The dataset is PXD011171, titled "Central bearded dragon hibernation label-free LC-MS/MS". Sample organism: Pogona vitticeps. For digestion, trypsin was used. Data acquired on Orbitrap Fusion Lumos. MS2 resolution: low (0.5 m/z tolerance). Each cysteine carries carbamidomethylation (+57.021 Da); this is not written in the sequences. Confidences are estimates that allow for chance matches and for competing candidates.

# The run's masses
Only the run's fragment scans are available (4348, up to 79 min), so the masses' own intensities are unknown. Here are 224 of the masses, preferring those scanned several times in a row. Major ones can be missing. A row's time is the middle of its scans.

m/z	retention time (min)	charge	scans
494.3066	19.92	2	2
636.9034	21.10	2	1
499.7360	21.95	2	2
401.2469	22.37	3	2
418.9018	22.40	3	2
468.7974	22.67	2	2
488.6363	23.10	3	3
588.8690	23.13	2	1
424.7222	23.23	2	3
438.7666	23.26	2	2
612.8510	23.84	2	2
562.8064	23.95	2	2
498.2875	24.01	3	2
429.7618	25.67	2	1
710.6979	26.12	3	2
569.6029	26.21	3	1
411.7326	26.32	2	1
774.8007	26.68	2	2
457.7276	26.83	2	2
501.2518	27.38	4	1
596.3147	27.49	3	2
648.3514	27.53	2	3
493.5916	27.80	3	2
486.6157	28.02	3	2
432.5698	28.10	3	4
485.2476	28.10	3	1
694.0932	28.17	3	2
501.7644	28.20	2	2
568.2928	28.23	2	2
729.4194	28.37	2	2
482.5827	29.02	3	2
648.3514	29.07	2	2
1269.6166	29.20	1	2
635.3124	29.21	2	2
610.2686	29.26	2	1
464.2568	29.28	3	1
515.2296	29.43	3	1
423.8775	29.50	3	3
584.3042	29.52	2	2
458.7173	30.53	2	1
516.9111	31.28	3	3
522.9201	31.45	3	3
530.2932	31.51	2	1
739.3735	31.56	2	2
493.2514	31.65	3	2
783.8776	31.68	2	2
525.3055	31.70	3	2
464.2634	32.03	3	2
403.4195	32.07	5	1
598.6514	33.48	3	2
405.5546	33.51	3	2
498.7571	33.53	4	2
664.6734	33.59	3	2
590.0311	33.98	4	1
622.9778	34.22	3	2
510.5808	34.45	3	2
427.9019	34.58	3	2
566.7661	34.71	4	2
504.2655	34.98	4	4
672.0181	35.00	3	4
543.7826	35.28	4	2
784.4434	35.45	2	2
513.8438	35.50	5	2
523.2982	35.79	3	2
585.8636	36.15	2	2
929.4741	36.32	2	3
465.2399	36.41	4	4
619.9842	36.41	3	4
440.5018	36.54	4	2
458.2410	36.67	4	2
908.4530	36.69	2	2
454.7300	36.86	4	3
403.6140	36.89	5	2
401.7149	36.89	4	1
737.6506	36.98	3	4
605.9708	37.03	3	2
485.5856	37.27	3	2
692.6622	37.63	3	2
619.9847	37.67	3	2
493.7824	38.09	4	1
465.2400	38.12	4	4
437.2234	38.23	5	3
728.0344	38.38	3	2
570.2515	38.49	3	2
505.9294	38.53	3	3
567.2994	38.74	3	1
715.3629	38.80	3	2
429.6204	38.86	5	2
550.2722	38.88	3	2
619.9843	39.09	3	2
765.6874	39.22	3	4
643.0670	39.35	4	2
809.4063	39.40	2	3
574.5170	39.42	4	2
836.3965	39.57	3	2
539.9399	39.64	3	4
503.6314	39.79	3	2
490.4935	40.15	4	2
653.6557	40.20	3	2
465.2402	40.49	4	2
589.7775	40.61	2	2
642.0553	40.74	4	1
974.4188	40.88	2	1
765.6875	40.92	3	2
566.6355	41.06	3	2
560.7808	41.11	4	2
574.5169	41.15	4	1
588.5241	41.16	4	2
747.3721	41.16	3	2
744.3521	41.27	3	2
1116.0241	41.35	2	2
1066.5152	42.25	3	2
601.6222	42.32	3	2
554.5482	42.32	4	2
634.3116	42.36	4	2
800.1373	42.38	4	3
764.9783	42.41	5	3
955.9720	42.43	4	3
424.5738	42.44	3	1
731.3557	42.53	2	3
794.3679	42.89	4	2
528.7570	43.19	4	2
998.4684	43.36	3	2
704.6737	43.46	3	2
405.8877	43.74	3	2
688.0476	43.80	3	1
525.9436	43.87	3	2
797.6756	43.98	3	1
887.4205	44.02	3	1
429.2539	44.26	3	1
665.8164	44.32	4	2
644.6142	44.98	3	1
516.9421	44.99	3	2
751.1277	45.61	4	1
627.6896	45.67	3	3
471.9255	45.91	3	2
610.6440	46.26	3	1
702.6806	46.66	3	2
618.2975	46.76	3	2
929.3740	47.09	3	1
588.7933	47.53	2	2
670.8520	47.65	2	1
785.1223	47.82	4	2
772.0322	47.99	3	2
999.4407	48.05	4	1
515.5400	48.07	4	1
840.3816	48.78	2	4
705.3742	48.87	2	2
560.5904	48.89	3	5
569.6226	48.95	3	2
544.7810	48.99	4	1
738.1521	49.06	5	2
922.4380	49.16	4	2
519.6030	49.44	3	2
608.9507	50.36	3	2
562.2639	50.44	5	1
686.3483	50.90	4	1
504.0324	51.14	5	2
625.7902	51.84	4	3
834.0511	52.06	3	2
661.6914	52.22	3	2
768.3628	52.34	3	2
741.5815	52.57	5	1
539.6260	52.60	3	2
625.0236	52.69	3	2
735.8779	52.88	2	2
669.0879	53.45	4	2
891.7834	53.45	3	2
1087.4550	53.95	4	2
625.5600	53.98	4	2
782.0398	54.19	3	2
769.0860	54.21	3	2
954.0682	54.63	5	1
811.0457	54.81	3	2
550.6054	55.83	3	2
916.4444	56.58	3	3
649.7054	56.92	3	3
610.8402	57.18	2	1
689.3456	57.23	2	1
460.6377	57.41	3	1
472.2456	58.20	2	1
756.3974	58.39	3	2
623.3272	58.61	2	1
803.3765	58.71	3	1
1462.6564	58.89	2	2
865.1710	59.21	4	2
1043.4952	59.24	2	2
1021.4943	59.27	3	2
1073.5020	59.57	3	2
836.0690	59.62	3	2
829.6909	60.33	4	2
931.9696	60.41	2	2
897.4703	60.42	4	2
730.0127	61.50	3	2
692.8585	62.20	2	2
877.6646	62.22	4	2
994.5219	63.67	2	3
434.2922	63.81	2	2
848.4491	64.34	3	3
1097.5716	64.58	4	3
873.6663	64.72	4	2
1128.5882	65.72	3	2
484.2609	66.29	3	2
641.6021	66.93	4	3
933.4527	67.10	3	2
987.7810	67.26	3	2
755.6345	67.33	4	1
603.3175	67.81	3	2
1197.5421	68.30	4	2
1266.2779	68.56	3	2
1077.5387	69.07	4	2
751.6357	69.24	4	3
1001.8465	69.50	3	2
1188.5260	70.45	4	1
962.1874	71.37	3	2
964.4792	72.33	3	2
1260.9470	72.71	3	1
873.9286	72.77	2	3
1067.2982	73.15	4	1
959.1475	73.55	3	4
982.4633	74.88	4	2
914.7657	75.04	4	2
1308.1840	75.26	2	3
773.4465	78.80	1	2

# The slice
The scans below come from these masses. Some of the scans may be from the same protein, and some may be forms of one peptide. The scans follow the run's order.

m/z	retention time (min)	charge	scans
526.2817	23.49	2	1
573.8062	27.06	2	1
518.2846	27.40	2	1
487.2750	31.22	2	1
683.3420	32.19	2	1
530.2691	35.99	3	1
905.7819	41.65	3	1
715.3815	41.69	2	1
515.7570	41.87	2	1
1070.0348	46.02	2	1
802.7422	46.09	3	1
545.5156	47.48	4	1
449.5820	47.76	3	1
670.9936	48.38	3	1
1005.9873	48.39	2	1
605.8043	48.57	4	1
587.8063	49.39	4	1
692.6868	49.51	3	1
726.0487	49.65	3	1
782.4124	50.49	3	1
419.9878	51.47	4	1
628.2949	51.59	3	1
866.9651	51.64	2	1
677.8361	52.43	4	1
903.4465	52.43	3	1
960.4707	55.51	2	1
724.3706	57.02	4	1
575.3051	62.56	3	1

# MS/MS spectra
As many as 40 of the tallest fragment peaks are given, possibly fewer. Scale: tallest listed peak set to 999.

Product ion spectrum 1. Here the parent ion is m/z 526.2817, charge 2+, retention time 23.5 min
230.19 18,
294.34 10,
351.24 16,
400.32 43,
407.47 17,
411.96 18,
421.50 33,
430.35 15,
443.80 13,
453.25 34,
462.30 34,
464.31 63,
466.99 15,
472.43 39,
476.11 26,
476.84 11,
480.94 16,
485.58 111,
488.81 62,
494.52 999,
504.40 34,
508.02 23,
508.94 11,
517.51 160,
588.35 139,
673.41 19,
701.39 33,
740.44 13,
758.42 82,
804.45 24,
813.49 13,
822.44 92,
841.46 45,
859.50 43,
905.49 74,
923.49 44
Call: TKSRDIGM[Oxidation]K (secure)
From: Myosin-15 isoform X1 (MYH15, A0ABM5FX89)
Assignments:
351.24 → y(3)
464.31 → y(4)
822.44 → y(7)
230.19 → b(2)
588.35 → b(5)
701.39 → b(6)
758.42 → b(7)
905.49 → b(8)
453.25 → b(8)++
804.45 → y(7)-H2O
740.44 → b(7)-H2O
517.51 → precursor-H2O++

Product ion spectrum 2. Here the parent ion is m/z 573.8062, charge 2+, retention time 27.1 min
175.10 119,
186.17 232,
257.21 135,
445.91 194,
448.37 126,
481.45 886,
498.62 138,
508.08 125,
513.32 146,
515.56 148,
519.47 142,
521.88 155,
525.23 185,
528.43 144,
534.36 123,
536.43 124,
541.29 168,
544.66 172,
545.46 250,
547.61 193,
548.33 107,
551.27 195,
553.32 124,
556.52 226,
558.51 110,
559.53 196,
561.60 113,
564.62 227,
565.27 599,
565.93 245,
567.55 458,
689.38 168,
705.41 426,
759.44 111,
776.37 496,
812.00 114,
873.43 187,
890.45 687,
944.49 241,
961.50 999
Call: GKANAEKLCR (secure)
From: Myosin-15 isoform X1 (MYH15, A0ABM5FX89)
Assignments:
175.10 → y(1)
448.37 → y(3)
705.41 → y(5)
776.37 → y(6)
890.45 → y(7)
445.91 → y(7)++
961.50 → y(8)
481.45 → y(8)++
545.46 → y(9)++
186.17 → b(2)
257.21 → b(3)
759.44 → y(6)-NH3
873.43 → y(7)-NH3
553.32 → b(6)-H2O
944.49 → y(8)-NH3 or a(9)
565.27 → precursor-H2O++

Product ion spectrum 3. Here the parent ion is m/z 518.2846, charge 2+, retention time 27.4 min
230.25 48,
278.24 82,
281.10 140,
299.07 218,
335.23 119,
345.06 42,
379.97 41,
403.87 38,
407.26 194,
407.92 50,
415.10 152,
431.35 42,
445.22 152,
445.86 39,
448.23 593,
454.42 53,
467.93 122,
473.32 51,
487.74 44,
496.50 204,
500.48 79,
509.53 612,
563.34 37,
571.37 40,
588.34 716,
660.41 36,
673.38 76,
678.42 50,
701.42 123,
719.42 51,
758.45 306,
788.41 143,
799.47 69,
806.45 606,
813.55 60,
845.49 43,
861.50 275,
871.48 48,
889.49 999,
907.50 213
Compared with scan 1, the neutral mass is about 15.99 Da lighter. Shared peaks include that scan's b(2), b(5), b(6) and b(7). Moved by the same mass: scan 1's b(8) to 889.49, y(3) to 335.23, y(4) to 448.23, y(7) to 806.45.
Call: TKSRDIGMK (secure)
From: Myosin-15 isoform X1 (MYH15, A0ABM5FX89)
Assignments:
278.24 → y(2)
335.23 → y(3)
448.23 → y(4)
563.34 → y(5)
719.42 → y(6)
806.45 → y(7)
403.87 → y(7)++
467.93 → y(8)++
230.25 → b(2)
473.32 → b(4)
588.34 → b(5)
701.42 → b(6)
758.45 → b(7)
889.49 → b(8)
431.35 → y(4)-NH3
788.41 → y(7)-H2O
299.07 → b(3)-H2O
571.37 → b(5)-NH3
871.48 → b(8)-H2O
673.38 → a(6)
861.50 → a(8)
445.22 → b(8)++ or a(4)
509.53 → precursor-H2O++

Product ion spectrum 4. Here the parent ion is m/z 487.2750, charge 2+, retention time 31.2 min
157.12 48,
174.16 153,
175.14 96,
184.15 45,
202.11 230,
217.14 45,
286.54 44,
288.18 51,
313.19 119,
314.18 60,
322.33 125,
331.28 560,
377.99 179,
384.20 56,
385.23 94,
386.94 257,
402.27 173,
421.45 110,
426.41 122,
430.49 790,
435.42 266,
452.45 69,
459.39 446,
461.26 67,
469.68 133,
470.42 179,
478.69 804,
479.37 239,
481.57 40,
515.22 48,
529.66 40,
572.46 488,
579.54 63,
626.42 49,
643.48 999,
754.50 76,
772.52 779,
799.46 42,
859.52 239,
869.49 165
Call: NSEALKGVR (secure)
From: Myosin-15 isoform X1 (MYH15, A0ABM5FX89)
Assignments:
331.28 → y(3)
459.39 → y(4)
572.46 → y(5)
643.48 → y(6)
772.52 → y(7)
386.94 → y(7)++
859.52 → y(8)
430.49 → y(8)++
202.11 → b(2)
402.27 → b(4)
515.22 → b(5)
799.46 → b(8)
157.12 → y(1)-H2O
754.50 → y(7)-H2O
377.99 → y(7)-H2O++
421.45 → y(8)-H2O++
184.15 → b(2)-H2O
313.19 → b(3)-H2O
384.20 → b(4)-H2O
385.23 → b(4)-NH3
174.16 → a(2)
322.33 → y(6)++ or b(6)++
478.69 → precursor-H2O++

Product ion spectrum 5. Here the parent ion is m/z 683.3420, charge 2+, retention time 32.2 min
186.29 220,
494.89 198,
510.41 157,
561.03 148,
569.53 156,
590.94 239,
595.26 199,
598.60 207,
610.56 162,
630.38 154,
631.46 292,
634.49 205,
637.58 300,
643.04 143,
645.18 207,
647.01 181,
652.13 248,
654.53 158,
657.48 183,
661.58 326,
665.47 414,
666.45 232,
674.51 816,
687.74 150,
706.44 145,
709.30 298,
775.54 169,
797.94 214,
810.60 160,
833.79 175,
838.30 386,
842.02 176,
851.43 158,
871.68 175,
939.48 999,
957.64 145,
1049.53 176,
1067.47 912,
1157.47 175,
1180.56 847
Call: GKLQTENGEYAR (secure)
From: Myosin-15 isoform X1 (MYH15, A0ABM5FX89)
Assignments:
595.26 → y(5)
709.30 → y(6)
838.30 → y(7)
939.48 → y(8)
1067.47 → y(9)
1180.56 → y(10)
590.94 → y(10)++
657.48 → b(6)
1049.53 → y(9)-H2O
510.41 → b(5)-H2O
674.51 → precursor-H2O++

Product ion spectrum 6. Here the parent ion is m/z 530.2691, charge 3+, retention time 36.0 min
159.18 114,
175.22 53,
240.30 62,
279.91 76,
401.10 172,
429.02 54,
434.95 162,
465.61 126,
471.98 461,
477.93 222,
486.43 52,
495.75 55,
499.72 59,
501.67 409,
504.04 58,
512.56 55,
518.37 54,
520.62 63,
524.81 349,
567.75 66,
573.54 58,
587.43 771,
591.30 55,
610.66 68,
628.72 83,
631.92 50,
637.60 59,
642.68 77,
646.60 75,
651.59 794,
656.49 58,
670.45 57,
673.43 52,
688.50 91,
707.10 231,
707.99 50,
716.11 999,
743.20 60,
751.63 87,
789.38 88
Call: SAEKDEEIENIRR (secure)
From: Myosin-15 isoform X1 (MYH15, A0ABM5FX89)
Assignments:
175.22 → y(1)
401.10 → y(6)++
465.61 → y(7)++
587.43 → y(9)++
651.59 → y(10)++
434.95 → y(10)+++
716.11 → y(11)++
477.93 → y(11)+++
751.63 → y(12)++
501.67 → y(12)+++
159.18 → b(2)
789.38 → b(7)
573.54 → b(10)++
670.45 → y(5)-NH3
707.10 → y(11)-H2O++

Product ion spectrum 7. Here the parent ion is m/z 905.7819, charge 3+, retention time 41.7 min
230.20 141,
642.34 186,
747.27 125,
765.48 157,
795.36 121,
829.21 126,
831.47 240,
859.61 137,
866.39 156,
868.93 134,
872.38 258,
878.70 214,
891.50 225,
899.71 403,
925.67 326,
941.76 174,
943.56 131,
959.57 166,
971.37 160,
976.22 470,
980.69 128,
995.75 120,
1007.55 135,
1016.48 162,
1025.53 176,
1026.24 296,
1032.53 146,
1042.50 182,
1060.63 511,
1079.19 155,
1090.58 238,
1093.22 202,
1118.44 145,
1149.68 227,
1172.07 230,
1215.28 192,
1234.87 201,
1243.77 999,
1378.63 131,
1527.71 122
Call: TKGSYEVTGSDDETGKTQGSGVLLASK (probable)
From: Neuroblast differentiation-associated protein AHNAK (AHNAK, A0ABM5F573)
Assignments:
831.47 → y(9)
959.57 → y(10)
1060.63 → y(11)
925.67 → y(19)++
976.22 → y(20)++
1025.53 → y(21)++
1215.28 → y(24)++
1243.77 → y(25)++
872.38 → y(26)+++
230.20 → b(2)
765.48 → b(7)
866.39 → b(8)
1527.71 → b(15)
971.37 → b(19)++
1093.22 → b(22)++
1149.68 → b(23)++
1042.50 → y(11)-H2O
1016.48 → y(21)-H2O++
899.71 → precursor-H2O+++

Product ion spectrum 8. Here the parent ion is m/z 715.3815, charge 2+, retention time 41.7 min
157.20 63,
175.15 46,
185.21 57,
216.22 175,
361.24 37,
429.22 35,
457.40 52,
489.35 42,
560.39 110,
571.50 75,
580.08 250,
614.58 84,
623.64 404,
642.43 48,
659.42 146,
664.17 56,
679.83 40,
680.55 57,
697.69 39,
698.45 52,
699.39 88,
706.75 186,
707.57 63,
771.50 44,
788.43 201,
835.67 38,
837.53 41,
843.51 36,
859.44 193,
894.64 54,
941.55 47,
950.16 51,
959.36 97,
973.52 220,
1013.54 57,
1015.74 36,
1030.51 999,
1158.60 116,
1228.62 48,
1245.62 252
Call: ALSKGNAEVAQWR (secure)
From: Myosin-15 isoform X1 (MYH15, A0ABM5FX89)
Assignments:
175.15 → y(1)
361.24 → y(2)
489.35 → y(3)
560.39 → y(4)
659.42 → y(5)
788.43 → y(6)
859.44 → y(7)
973.52 → y(8)
1030.51 → y(9)
1158.60 → y(10)
580.08 → y(10)++
1245.62 → y(11)
623.64 → y(11)++
679.83 → y(12)++
185.21 → b(2)
457.40 → b(5)
642.43 → b(7)
941.55 → b(10)
1013.54 → y(9)-NH3
1228.62 → y(11)-NH3
614.58 → y(11)-H2O++
429.22 → a(5)

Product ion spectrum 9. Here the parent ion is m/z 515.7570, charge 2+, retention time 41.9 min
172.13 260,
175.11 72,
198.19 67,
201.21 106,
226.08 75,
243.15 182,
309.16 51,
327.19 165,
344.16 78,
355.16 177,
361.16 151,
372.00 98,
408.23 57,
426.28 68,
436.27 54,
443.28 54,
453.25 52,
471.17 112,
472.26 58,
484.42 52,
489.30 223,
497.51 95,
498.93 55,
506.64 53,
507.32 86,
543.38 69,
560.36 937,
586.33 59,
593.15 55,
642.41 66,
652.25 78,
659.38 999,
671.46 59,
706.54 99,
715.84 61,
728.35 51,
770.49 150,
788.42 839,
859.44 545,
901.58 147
Against scan 8, this peptide measures about 399.25 Da lighter. The peaks in common include that scan's y(1), y(2), y(3), y(4), y(5), y(6) and y(7). Shifted by that mass: that scan's b(7) to 243.15 (b(3) here).
Call: GNAEVAQWR (secure)
From: Myosin-15 isoform X1 (MYH15, A0ABM5FX89)
Assignments:
175.11 → y(1)
361.16 → y(2)
489.30 → y(3)
560.36 → y(4)
659.38 → y(5)
788.42 → y(6)
859.44 → y(7)
172.13 → b(2)
243.15 → b(3)
543.38 → y(4)-NH3
770.49 → y(6)-H2O
226.08 → b(3)-NH3
355.16 → b(4)-NH3
453.25 → b(5)-H2O
652.25 → b(7)-H2O
443.28 → a(5)
471.17 → b(5) or y(3)-H2O

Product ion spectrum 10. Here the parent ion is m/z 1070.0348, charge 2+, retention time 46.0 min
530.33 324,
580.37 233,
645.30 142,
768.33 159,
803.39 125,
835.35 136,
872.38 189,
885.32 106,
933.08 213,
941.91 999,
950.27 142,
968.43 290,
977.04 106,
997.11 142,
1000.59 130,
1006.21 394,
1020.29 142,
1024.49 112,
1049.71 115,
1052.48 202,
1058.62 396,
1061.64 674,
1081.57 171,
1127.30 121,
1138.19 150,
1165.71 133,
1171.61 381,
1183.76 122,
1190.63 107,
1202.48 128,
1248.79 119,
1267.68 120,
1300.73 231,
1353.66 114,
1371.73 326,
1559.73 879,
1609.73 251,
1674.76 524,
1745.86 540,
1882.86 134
Call: KKHADGMAELGEQVDNLQR (secure)
From: Myosin-15 isoform X1 (MYH15, A0ABM5FX89)
Assignments:
530.33 → y(4)
645.30 → y(5)
872.38 → y(7)
1058.62 → y(9)
1171.61 → y(10)
1300.73 → y(11)
1371.73 → y(12)
1559.73 → y(14)
1674.76 → y(15)
1745.86 → y(16)
1882.86 → y(17)
941.91 → y(17)++
1006.21 → y(18)++
580.37 → b(5)
768.33 → b(7)
968.43 → b(9)
1081.57 → b(10)
1267.68 → b(12)
1609.73 → b(15)
1353.66 → y(12)-H2O
933.08 → y(17)-H2O++
997.11 → y(18)-H2O++

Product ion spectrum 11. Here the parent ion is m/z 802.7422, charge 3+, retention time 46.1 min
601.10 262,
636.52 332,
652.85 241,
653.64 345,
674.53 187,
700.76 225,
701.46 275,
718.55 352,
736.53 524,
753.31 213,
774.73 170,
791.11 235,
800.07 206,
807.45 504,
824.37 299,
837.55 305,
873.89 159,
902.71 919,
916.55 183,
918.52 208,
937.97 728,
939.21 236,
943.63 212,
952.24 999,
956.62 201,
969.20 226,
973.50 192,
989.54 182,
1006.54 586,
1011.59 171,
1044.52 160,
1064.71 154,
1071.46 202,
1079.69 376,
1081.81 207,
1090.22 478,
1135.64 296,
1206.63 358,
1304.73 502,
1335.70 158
Call: VKSYKHQAEEAEAQANQYLAK (probable)
From: Myosin-15 isoform X1 (MYH15, A0ABM5FX89)
Assignments:
807.45 → y(7)
1006.54 → y(9)
1135.64 → y(10)
1206.63 → y(11)
1335.70 → y(12)
1090.22 → y(19)++
1071.46 → b(9)
636.52 → b(11)++
700.76 → b(12)++
918.52 → y(8)-NH3
989.54 → y(9)-NH3
601.10 → b(10)++ or y(16)+++
736.53 → b(13)++ or y(6)

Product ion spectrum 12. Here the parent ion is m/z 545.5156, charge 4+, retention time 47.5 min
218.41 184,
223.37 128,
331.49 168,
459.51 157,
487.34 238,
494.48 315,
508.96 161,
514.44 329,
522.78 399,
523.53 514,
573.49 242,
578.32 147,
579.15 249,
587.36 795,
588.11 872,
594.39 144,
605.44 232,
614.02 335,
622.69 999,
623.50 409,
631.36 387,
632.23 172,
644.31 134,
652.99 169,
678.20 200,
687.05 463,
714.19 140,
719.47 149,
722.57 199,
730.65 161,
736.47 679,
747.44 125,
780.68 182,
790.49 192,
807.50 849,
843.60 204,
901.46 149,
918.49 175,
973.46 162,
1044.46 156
Relative to scan 11, the neutral mass is about 227.17 Da lighter. Recurring here: scan 11's y(7). Shifted by that mass, divided by the ion's charge: that scan's b(11)++ to 522.78 (b(9)++ here), b(12)++ to 587.36 (b(10)++ here).
Call: SYKHQAEEAEAQANQYLAK (secure)
From: Myosin-15 isoform X1 (MYH15, A0ABM5FX89)
Assignments:
218.41 → y(2)
331.49 → y(3)
494.48 → y(4)
622.69 → y(5)
736.47 → y(6)
807.50 → y(7)
973.46 → b(8)
487.34 → b(8)++
1044.46 → b(9)
522.78 → b(9)++
587.36 → b(10)++
687.05 → b(12)++
722.57 → b(13)++
843.60 → b(15)++
605.44 → y(5)-NH3
719.47 → y(6)-NH3
790.49 → y(7)-NH3
614.02 → b(11)-H2O++
678.20 → b(12)-H2O++
223.37 → a(2)
623.50 → y(5) iso1

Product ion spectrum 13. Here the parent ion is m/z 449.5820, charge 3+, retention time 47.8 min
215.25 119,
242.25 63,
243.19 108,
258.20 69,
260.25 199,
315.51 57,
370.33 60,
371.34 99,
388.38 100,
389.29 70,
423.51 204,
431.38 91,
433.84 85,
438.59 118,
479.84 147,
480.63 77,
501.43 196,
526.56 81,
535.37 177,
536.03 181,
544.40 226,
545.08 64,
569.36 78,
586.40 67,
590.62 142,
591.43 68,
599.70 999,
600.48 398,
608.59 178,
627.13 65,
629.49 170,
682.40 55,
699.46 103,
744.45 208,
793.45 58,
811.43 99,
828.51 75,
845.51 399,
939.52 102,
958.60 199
Call: MQELTDKLQLK (secure)
From: Myosin-15 isoform X1 (MYH15, A0ABM5FX89)
Assignments:
260.25 → y(2)
388.38 → y(3)
501.43 → y(4)
629.49 → y(5)
315.51 → y(5)++
744.45 → y(6)
845.51 → y(7)
423.51 → y(7)++
958.60 → y(8)
479.84 → y(8)++
608.59 → y(10)++
370.33 → y(3)-H2O
535.37 → b(9)-H2O++ or y(9)-H2O++
544.40 → y(9)++ or b(9)++

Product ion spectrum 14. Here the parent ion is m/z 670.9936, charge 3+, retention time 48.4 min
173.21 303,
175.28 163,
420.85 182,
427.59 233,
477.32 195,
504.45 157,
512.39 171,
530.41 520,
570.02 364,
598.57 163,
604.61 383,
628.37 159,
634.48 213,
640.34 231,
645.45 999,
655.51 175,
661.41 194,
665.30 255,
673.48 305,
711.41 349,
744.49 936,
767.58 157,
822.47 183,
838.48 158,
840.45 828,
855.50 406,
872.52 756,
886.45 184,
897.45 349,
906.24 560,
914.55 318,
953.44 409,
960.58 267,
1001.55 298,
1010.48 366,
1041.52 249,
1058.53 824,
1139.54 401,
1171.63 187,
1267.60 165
Against scan 10, the neutral mass is about 128.10 Da lighter. The peaks in common include that scan's y(4), y(5), y(7), y(9) and y(10). Moved by the same mass: that scan's b(7) to 640.34 (b(6) here), b(9) to 840.45 (b(8) here), b(10) to 953.44 (b(9) here), b(12) to 1139.54 (b(11) here).
Call: KHADGMAELGEQVDNLQR (secure)
From: Myosin-15 isoform X1 (MYH15, A0ABM5FX89)
Assignments:
175.28 → y(1)
530.41 → y(4)
645.45 → y(5)
744.49 → y(6)
872.52 → y(7)
1001.55 → y(8)
1058.53 → y(9)
1171.63 → y(10)
640.34 → b(6)
711.41 → b(7)
840.45 → b(8)
420.85 → b(8)++
953.44 → b(9)
477.32 → b(9)++
1010.48 → b(10)
1139.54 → b(11)
1267.60 → b(12)
634.48 → b(12)++
512.39 → y(4)-H2O
1041.52 → y(9)-NH3
822.47 → b(8)-H2O
628.37 → y(5)-NH3 or y(17)+++
665.30 → precursor-H2O+++

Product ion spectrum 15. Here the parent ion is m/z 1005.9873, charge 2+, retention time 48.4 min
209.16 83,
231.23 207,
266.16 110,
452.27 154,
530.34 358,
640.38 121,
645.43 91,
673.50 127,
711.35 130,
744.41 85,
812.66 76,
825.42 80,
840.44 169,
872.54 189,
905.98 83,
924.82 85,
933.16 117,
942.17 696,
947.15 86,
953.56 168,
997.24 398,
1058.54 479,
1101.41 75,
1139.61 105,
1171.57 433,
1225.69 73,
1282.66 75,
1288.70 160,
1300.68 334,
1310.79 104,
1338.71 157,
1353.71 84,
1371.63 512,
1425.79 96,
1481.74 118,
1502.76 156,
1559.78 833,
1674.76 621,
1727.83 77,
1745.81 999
The same neutral mass as scan 14, at another charge and at about the same time. Shared peaks include that scan's b(9), b(11), y(4), y(5), y(6), y(7), y(9) and y(10).
Call: KHADGMAELGEQVDNLQR (secure)
From: Myosin-15 isoform X1 (MYH15, A0ABM5FX89)
Assignments:
530.34 → y(4)
645.43 → y(5)
744.41 → y(6)
872.54 → y(7)
1058.54 → y(9)
1171.57 → y(10)
1300.68 → y(11)
1371.63 → y(12)
1502.76 → y(13)
1559.78 → y(14)
1674.76 → y(15)
1745.81 → y(16)
942.17 → y(17)++
266.16 → b(2)
452.27 → b(4)
640.38 → b(6)
711.35 → b(7)
840.44 → b(8)
953.56 → b(9)
1139.61 → b(11)
1481.74 → b(14)
1282.66 → y(11)-H2O
1353.71 → y(12)-H2O
1727.83 → y(16)-H2O
933.16 → y(17)-H2O++
1338.71 → a(13)
997.24 → precursor-H2O++

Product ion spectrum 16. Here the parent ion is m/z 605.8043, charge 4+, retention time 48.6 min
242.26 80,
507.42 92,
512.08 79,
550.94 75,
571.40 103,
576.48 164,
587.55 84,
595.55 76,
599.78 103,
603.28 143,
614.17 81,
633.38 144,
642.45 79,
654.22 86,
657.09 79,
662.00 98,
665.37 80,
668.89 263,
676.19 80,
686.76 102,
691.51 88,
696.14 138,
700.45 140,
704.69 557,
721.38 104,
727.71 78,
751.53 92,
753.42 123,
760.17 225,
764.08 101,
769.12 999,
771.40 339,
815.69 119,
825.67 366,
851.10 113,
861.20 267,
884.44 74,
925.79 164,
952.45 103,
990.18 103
Call: LQEAEEAIEAANAKCSSLEKTK (secure)
From: Myosin-15 isoform X1 (MYH15, A0ABM5FX89)
Assignments:
952.45 → y(8)
576.48 → y(10)++
633.38 → y(11)++
668.89 → y(12)++
704.69 → y(13)++
769.12 → y(14)++
825.67 → y(15)++
550.94 → y(15)+++
861.20 → y(16)++
925.79 → y(17)++
990.18 → y(18)++
242.26 → b(2)
571.40 → b(5)
700.45 → b(6)
771.40 → b(7)
884.44 → b(8)
760.17 → y(14)-H2O++
753.42 → b(7)-H2O
662.00 → b(13)-H2O++

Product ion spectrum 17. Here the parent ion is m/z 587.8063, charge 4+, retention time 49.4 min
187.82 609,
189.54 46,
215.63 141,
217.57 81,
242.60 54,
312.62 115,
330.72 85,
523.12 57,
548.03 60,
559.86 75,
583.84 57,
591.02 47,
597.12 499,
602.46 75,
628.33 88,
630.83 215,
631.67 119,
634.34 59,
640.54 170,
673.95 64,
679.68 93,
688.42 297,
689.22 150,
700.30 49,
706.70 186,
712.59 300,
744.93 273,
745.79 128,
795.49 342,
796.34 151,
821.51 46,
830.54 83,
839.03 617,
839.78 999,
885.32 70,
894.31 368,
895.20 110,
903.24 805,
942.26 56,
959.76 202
Call: TIDTLQSTLDSEAKSRNEAIR (secure)
From: Myosin-15 isoform X1 (MYH15, A0ABM5FX89)
Assignments:
523.12 → y(9)++
630.83 → y(11)++
744.93 → y(13)++
795.49 → y(14)++
839.03 → y(15)++
559.86 → y(15)+++
903.24 → y(16)++
959.76 → y(17)++
673.95 → y(18)+++
688.42 → y(12)++ or b(13)++

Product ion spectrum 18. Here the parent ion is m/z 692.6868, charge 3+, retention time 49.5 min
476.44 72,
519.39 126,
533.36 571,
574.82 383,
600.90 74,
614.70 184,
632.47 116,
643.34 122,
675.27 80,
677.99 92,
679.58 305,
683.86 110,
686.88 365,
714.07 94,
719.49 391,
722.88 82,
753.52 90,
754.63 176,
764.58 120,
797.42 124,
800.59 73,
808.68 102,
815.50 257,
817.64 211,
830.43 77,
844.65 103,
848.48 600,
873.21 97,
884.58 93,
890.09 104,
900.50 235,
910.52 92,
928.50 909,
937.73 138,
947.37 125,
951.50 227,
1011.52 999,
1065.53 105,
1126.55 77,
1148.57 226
Call: RDLEEATLHYESTAATLR (secure)
From: Myosin-15 isoform X1 (MYH15, A0ABM5FX89)
Assignments:
632.47 → y(6)
719.49 → y(7)
848.48 → y(8)
1011.52 → y(9)
1148.57 → y(10)
574.82 → y(10)++
643.34 → b(5)
815.50 → b(7)
928.50 → b(8)
1065.53 → b(9)
533.36 → b(9)++
614.70 → b(10)++
679.58 → b(11)++
722.88 → b(12)++
844.65 → b(15)++
830.43 → y(8)-H2O
797.42 → b(7)-H2O
910.52 → b(8)-H2O
714.07 → b(12)-H2O++
764.58 → b(13)-H2O++
900.50 → a(8)
951.50 → b(17)++ or y(17)-H2O++
686.88 → precursor-H2O+++

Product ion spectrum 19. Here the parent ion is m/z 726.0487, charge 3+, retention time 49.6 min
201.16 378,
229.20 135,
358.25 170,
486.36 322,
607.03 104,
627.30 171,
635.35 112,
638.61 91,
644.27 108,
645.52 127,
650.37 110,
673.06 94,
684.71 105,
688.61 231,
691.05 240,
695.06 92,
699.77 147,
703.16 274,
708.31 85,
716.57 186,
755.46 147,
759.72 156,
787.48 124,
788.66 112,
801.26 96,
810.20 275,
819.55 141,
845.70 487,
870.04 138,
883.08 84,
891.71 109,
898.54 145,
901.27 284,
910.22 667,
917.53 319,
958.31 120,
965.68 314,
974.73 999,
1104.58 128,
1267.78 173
Call: DLEEATLHYESTAATLRKK (secure)
From: Myosin-15 isoform X1 (MYH15, A0ABM5FX89)
Assignments:
645.52 → y(5)
716.57 → y(6)
787.48 → y(7)
1104.58 → y(10)
1267.78 → y(11)
703.16 → y(12)++
759.72 → y(13)++
810.20 → y(14)++
845.70 → y(15)++
910.22 → y(16)++
607.03 → y(16)+++
974.73 → y(17)++
650.37 → y(17)+++
229.20 → b(2)
358.25 → b(3)
801.26 → y(14)-H2O++
901.27 → y(16)-H2O++
965.68 → y(17)-H2O++
201.16 → a(2)

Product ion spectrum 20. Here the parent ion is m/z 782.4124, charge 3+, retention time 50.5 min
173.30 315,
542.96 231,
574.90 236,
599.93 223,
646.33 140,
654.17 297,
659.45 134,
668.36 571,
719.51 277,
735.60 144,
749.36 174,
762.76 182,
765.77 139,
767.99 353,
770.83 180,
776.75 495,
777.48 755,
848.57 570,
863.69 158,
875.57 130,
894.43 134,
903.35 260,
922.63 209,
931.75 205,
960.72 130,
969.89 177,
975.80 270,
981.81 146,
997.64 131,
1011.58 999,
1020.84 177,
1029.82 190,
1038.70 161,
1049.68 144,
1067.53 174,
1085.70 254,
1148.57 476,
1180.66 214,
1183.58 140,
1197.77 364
Against scan 18, the neutral mass is about 269.18 Da heavier. Shared peaks include that scan's y(7), y(8), y(9), y(10) and y(10)++. Shifted by that mass, divided by the ion's charge: scan 18's b(8) to 1197.77 (b(10) here), b(10)++ to 749.36 (b(12)++ here).
Call: LRRDLEEATLHYESTAATLR (secure)
From: Myosin-15 isoform X1 (MYH15, A0ABM5FX89)
Assignments:
719.51 → y(7)
848.57 → y(8)
1011.58 → y(9)
1148.57 → y(10)
574.90 → y(10)++
903.35 → y(16)++
960.72 → y(17)++
1038.70 → y(18)++
542.96 → b(9)++
1197.77 → b(10)
749.36 → b(12)++
1067.53 → b(9)-NH3
1180.66 → b(10)-NH3
1029.82 → b(18)++ or y(18)-H2O++
776.75 → precursor-H2O+++

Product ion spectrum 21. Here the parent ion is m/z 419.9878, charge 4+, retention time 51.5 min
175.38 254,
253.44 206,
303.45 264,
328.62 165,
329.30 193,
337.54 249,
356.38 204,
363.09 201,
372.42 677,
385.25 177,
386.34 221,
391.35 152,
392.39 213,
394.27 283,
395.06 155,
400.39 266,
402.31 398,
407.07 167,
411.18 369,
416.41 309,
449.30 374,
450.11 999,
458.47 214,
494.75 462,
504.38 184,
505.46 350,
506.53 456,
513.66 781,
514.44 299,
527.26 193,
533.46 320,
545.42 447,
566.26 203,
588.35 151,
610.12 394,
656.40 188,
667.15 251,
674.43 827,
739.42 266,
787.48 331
Call: GKLSFTQQIEELKR (secure)
From: Myosin-15 isoform X1 (MYH15, A0ABM5FX89)
Assignments:
175.38 → y(1)
303.45 → y(2)
416.41 → y(3)
545.42 → y(4)
674.43 → y(5)
787.48 → y(6)
458.47 → y(7)++
386.34 → b(4)
533.46 → b(5)
656.40 → y(5)-H2O

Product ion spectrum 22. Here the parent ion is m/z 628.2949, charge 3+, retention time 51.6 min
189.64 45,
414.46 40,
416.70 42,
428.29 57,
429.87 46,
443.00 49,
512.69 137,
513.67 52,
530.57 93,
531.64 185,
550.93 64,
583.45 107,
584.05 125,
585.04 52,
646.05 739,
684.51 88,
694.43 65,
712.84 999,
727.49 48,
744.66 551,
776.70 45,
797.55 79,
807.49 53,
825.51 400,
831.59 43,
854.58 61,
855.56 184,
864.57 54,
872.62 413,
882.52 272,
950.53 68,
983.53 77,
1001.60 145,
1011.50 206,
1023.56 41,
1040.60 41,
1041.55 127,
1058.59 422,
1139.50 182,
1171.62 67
Against scan 14, this peptide measures about 128.10 Da lighter. Shared peaks include scan 14's y(4), y(6), y(7), y(8), y(9) and y(10). Shifted by that mass: scan 14's b(7) to 583.45 (b(6) here), b(9) to 825.51 (b(8) here), b(10) to 882.52 (b(9) here), b(11) to 1011.50 (b(10) here), b(12) to 1139.50 (b(11) here).
Call: HADGMAELGEQVDNLQR (secure)
From: Myosin-15 isoform X1 (MYH15, A0ABM5FX89)
Assignments:
530.57 → y(4)
744.66 → y(6)
872.62 → y(7)
1001.60 → y(8)
1058.59 → y(9)
1171.62 → y(10)
583.45 → b(6)
825.51 → b(8)
882.52 → b(9)
1011.50 → b(10)
1139.50 → b(11)
727.49 → y(6)-NH3
854.58 → y(7)-H2O
1040.60 → y(9)-H2O
1041.55 → y(9)-NH3
694.43 → b(7)-H2O
807.49 → b(8)-H2O
684.51 → a(7)

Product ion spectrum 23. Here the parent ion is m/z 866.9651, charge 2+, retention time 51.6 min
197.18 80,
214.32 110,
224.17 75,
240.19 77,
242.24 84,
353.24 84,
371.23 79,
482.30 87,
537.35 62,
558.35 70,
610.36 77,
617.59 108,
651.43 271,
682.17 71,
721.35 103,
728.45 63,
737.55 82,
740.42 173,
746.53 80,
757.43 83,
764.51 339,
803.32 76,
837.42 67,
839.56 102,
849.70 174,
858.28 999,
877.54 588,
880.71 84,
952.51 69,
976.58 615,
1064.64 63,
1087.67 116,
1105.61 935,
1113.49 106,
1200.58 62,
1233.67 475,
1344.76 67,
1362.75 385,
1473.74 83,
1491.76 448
Call: QLEEKEVLINQFSR (secure)
From: Myosin-15 isoform X1 (MYH15, A0ABM5FX89)
Assignments:
537.35 → y(4)
651.43 → y(5)
764.51 → y(6)
877.54 → y(7)
976.58 → y(8)
1105.61 → y(9)
1233.67 → y(10)
617.59 → y(10)++
1362.75 → y(11)
682.17 → y(11)++
1491.76 → y(12)
746.53 → y(12)++
803.32 → y(13)++
242.24 → b(2)
371.23 → b(3)
757.43 → b(6)
1087.67 → y(9)-H2O
1344.76 → y(11)-H2O
1473.74 → y(12)-H2O
737.55 → y(12)-H2O++
224.17 → b(2)-H2O
353.24 → b(3)-H2O
482.30 → b(4)-H2O
610.36 → b(5)-H2O
740.42 → b(6)-NH3
839.56 → b(7)-NH3
952.51 → b(8)-NH3
1064.64 → b(9)-H2O
214.32 → a(2)
858.28 → precursor-H2O++

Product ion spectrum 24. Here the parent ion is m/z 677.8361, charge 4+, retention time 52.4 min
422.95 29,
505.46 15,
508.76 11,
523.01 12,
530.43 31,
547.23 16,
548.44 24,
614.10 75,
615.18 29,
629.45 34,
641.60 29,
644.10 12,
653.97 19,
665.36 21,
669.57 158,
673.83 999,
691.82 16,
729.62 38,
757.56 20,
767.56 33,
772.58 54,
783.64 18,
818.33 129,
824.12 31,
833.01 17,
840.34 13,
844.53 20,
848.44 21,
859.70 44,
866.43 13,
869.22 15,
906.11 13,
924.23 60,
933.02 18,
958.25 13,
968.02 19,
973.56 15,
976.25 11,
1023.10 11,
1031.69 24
Call: QQHELDDAEERAEIAESQVNKLR (secure)
From: Myosin-15 isoform X1 (MYH15, A0ABM5FX89)
Assignments:
530.43 → y(4)
629.45 → y(5)
844.53 → y(7)
422.95 → y(7)++
729.62 → y(19)+++
772.58 → y(20)+++
818.33 → y(21)+++
848.44 → b(7)-H2O
767.56 → b(13)-H2O++
824.12 → b(14)-H2O++
1031.69 → b(18)-H2O++
673.83 → precursor-H2O++++

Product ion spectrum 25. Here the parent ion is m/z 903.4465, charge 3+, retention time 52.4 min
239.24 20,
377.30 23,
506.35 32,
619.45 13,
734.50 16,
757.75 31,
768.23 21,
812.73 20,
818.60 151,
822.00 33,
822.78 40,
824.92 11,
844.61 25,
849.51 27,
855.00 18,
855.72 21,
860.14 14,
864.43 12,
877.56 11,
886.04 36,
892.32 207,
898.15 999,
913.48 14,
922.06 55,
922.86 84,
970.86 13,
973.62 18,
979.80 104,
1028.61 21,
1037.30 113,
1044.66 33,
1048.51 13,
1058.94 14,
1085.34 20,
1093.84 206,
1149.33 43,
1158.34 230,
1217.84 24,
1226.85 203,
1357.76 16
Call: QQHELDDAEERAEIAESQVNKLR (secure)
From: Myosin-15 isoform X1 (MYH15, A0ABM5FX89)
Assignments:
844.61 → y(7)
973.62 → y(8)
1044.66 → y(9)
1357.76 → y(12)
822.00 → y(14)++
922.06 → y(16)++
979.80 → y(17)++
1037.30 → y(18)++
1093.84 → y(19)++
1158.34 → y(20)++
1226.85 → y(21)++
1149.33 → y(20)-H2O++
1217.84 → y(21)-H2O++
239.24 → b(2)-H2O
377.30 → b(3)-NH3
506.35 → b(4)-NH3
849.51 → b(7)-NH3

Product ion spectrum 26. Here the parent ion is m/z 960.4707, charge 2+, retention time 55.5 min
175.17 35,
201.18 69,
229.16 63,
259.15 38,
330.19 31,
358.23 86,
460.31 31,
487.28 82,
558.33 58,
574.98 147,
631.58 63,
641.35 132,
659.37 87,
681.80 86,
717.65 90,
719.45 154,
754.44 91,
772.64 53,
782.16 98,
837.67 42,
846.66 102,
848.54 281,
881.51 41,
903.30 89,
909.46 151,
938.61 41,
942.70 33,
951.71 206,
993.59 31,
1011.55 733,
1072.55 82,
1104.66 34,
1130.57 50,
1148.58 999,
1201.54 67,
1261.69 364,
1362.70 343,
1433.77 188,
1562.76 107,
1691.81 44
Relative to scan 18, this peptide measures about 156.11 Da lighter. Recurring here: scan 18's y(7), y(8), y(9), y(10) and y(10)++. Shifted by that mass: that scan's b(5) to 487.28 (b(4) here), b(7) to 659.37 (b(6) here), b(9) to 909.46 (b(8) here).
Call: DLEEATLHYESTAATLR (secure)
From: Myosin-15 isoform X1 (MYH15, A0ABM5FX89)
Assignments:
175.17 → y(1)
460.31 → y(4)
719.45 → y(7)
848.54 → y(8)
1011.55 → y(9)
1148.58 → y(10)
574.98 → y(10)++
1261.69 → y(11)
631.58 → y(11)++
1362.70 → y(12)
681.80 → y(12)++
1433.77 → y(13)
717.65 → y(13)++
1562.76 → y(14)
782.16 → y(14)++
1691.81 → y(15)
846.66 → y(15)++
903.30 → y(16)++
229.16 → b(2)
358.23 → b(3)
487.28 → b(4)
558.33 → b(5)
659.37 → b(6)
909.46 → b(8)
1072.55 → b(9)
1201.54 → b(10)
993.59 → y(9)-H2O
1130.57 → y(10)-H2O
837.67 → y(15)-H2O++
641.35 → b(6)-H2O
754.44 → b(7)-H2O
201.18 → a(2)
330.19 → a(3)
881.51 → a(8)
951.71 → precursor-H2O++

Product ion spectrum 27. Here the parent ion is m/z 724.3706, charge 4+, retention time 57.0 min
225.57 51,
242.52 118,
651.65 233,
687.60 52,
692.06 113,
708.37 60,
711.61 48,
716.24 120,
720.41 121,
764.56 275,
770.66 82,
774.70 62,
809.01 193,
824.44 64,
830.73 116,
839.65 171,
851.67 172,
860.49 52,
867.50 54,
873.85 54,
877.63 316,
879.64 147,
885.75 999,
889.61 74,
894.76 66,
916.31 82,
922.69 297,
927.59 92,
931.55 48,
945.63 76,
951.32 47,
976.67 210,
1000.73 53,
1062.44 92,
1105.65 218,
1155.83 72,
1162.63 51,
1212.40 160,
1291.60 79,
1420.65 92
Compared with scan 23, this peptide measures about 1161.54 Da heavier. Shared peaks include scan 23's y(5), y(6), y(7), y(8) and y(9).
Call: LQTENGEYARQLEEKEVLINQFSR (secure)
From: Myosin-15 isoform X1 (MYH15, A0ABM5FX89)
Assignments:
651.65 → y(5)
764.56 → y(6)
877.63 → y(7)
976.67 → y(8)
1105.65 → y(9)
1062.44 → y(17)++
770.66 → y(19)+++
1212.40 → y(20)++
851.67 → y(21)+++
242.52 → b(2)
1162.63 → b(10)
860.49 → y(7)-NH3
951.32 → b(16)-H2O++
1000.73 → b(17)-H2O++

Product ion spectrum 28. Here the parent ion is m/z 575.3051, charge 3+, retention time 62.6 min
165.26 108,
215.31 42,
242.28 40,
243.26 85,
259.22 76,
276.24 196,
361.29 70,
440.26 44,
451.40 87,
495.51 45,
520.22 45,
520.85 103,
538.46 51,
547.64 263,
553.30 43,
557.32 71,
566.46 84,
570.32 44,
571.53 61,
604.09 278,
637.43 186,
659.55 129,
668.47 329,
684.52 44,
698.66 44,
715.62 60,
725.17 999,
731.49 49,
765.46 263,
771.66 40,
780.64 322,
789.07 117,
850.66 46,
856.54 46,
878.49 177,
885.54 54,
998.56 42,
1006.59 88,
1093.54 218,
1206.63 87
Call: FQLEISQIKADFER (secure)
From: Myosin-15 isoform X1 (MYH15, A0ABM5FX89)
Assignments:
451.40 → y(3)
566.46 → y(4)
765.46 → y(6)
878.49 → y(7)
1006.59 → y(8)
1093.54 → y(9)
547.64 → y(9)++
1206.63 → y(10)
604.09 → y(10)++
668.47 → y(11)++
725.17 → y(12)++
789.07 → y(13)++
276.24 → b(2)
538.46 → y(9)-H2O++
659.55 → y(11)-H2O++
259.22 → b(2)-NH3
361.29 → a(3)
637.43 → y(5) or b(11)++

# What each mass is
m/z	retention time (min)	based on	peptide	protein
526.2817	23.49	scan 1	TKSRDIGM[Oxidation]K	MYH15
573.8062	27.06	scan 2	GKANAEKLCR	MYH15
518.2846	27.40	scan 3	TKSRDIGMK	MYH15
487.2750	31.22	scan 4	NSEALKGVR	MYH15
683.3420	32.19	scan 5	GKLQTENGEYAR	MYH15
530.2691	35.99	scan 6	SAEKDEEIENIRR	MYH15
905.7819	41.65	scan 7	TKGSYEVTGSDDETGKTQGSGVLLASK	AHNAK
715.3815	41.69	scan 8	ALSKGNAEVAQWR	MYH15
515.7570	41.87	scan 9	GNAEVAQWR	MYH15
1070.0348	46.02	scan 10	KKHADGMAELGEQVDNLQR	MYH15
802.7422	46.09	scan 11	VKSYKHQAEEAEAQANQYLAK	MYH15
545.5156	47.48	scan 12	SYKHQAEEAEAQANQYLAK	MYH15
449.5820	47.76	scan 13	MQELTDKLQLK	MYH15
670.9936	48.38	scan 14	KHADGMAELGEQVDNLQR	MYH15
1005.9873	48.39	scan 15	KHADGMAELGEQVDNLQR	MYH15
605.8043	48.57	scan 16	LQEAEEAIEAANAKCSSLEKTK	MYH15
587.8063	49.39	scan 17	TIDTLQSTLDSEAKSRNEAIR	MYH15
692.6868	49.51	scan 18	RDLEEATLHYESTAATLR	MYH15
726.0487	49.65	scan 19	DLEEATLHYESTAATLRKK	MYH15
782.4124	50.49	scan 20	LRRDLEEATLHYESTAATLR	MYH15
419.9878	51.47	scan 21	GKLSFTQQIEELKR	MYH15
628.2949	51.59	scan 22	HADGMAELGEQVDNLQR	MYH15
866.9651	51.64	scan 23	QLEEKEVLINQFSR	MYH15
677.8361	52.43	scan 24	QQHELDDAEERAEIAESQVNKLR	MYH15
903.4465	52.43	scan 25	QQHELDDAEERAEIAESQVNKLR	MYH15
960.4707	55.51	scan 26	DLEEATLHYESTAATLR	MYH15
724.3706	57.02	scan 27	LQTENGEYARQLEEKEVLINQFSR	MYH15
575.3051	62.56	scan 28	FQLEISQIKADFER	MYH15

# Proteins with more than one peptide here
- Scans 1, 2, 3, 4, 5, 6, 8, 9, 10, 11, 12, 13, 14, 15, 16, 17, 18, 19, 20, 21, 22, 23, 24, 25, 26, 27 and 28: 24 peptides of Myosin-15 isoform X1 (MYH15, A0ABM5FX89). These scans cover residues 1174-1212, 1241-1250, 1278-1317, 1360-1372, 1397-1418, 1561-1574, 1576-1588, 1593-1613, 1833-1841, 1864-1895 and 1899-1930 of its 1963 residues.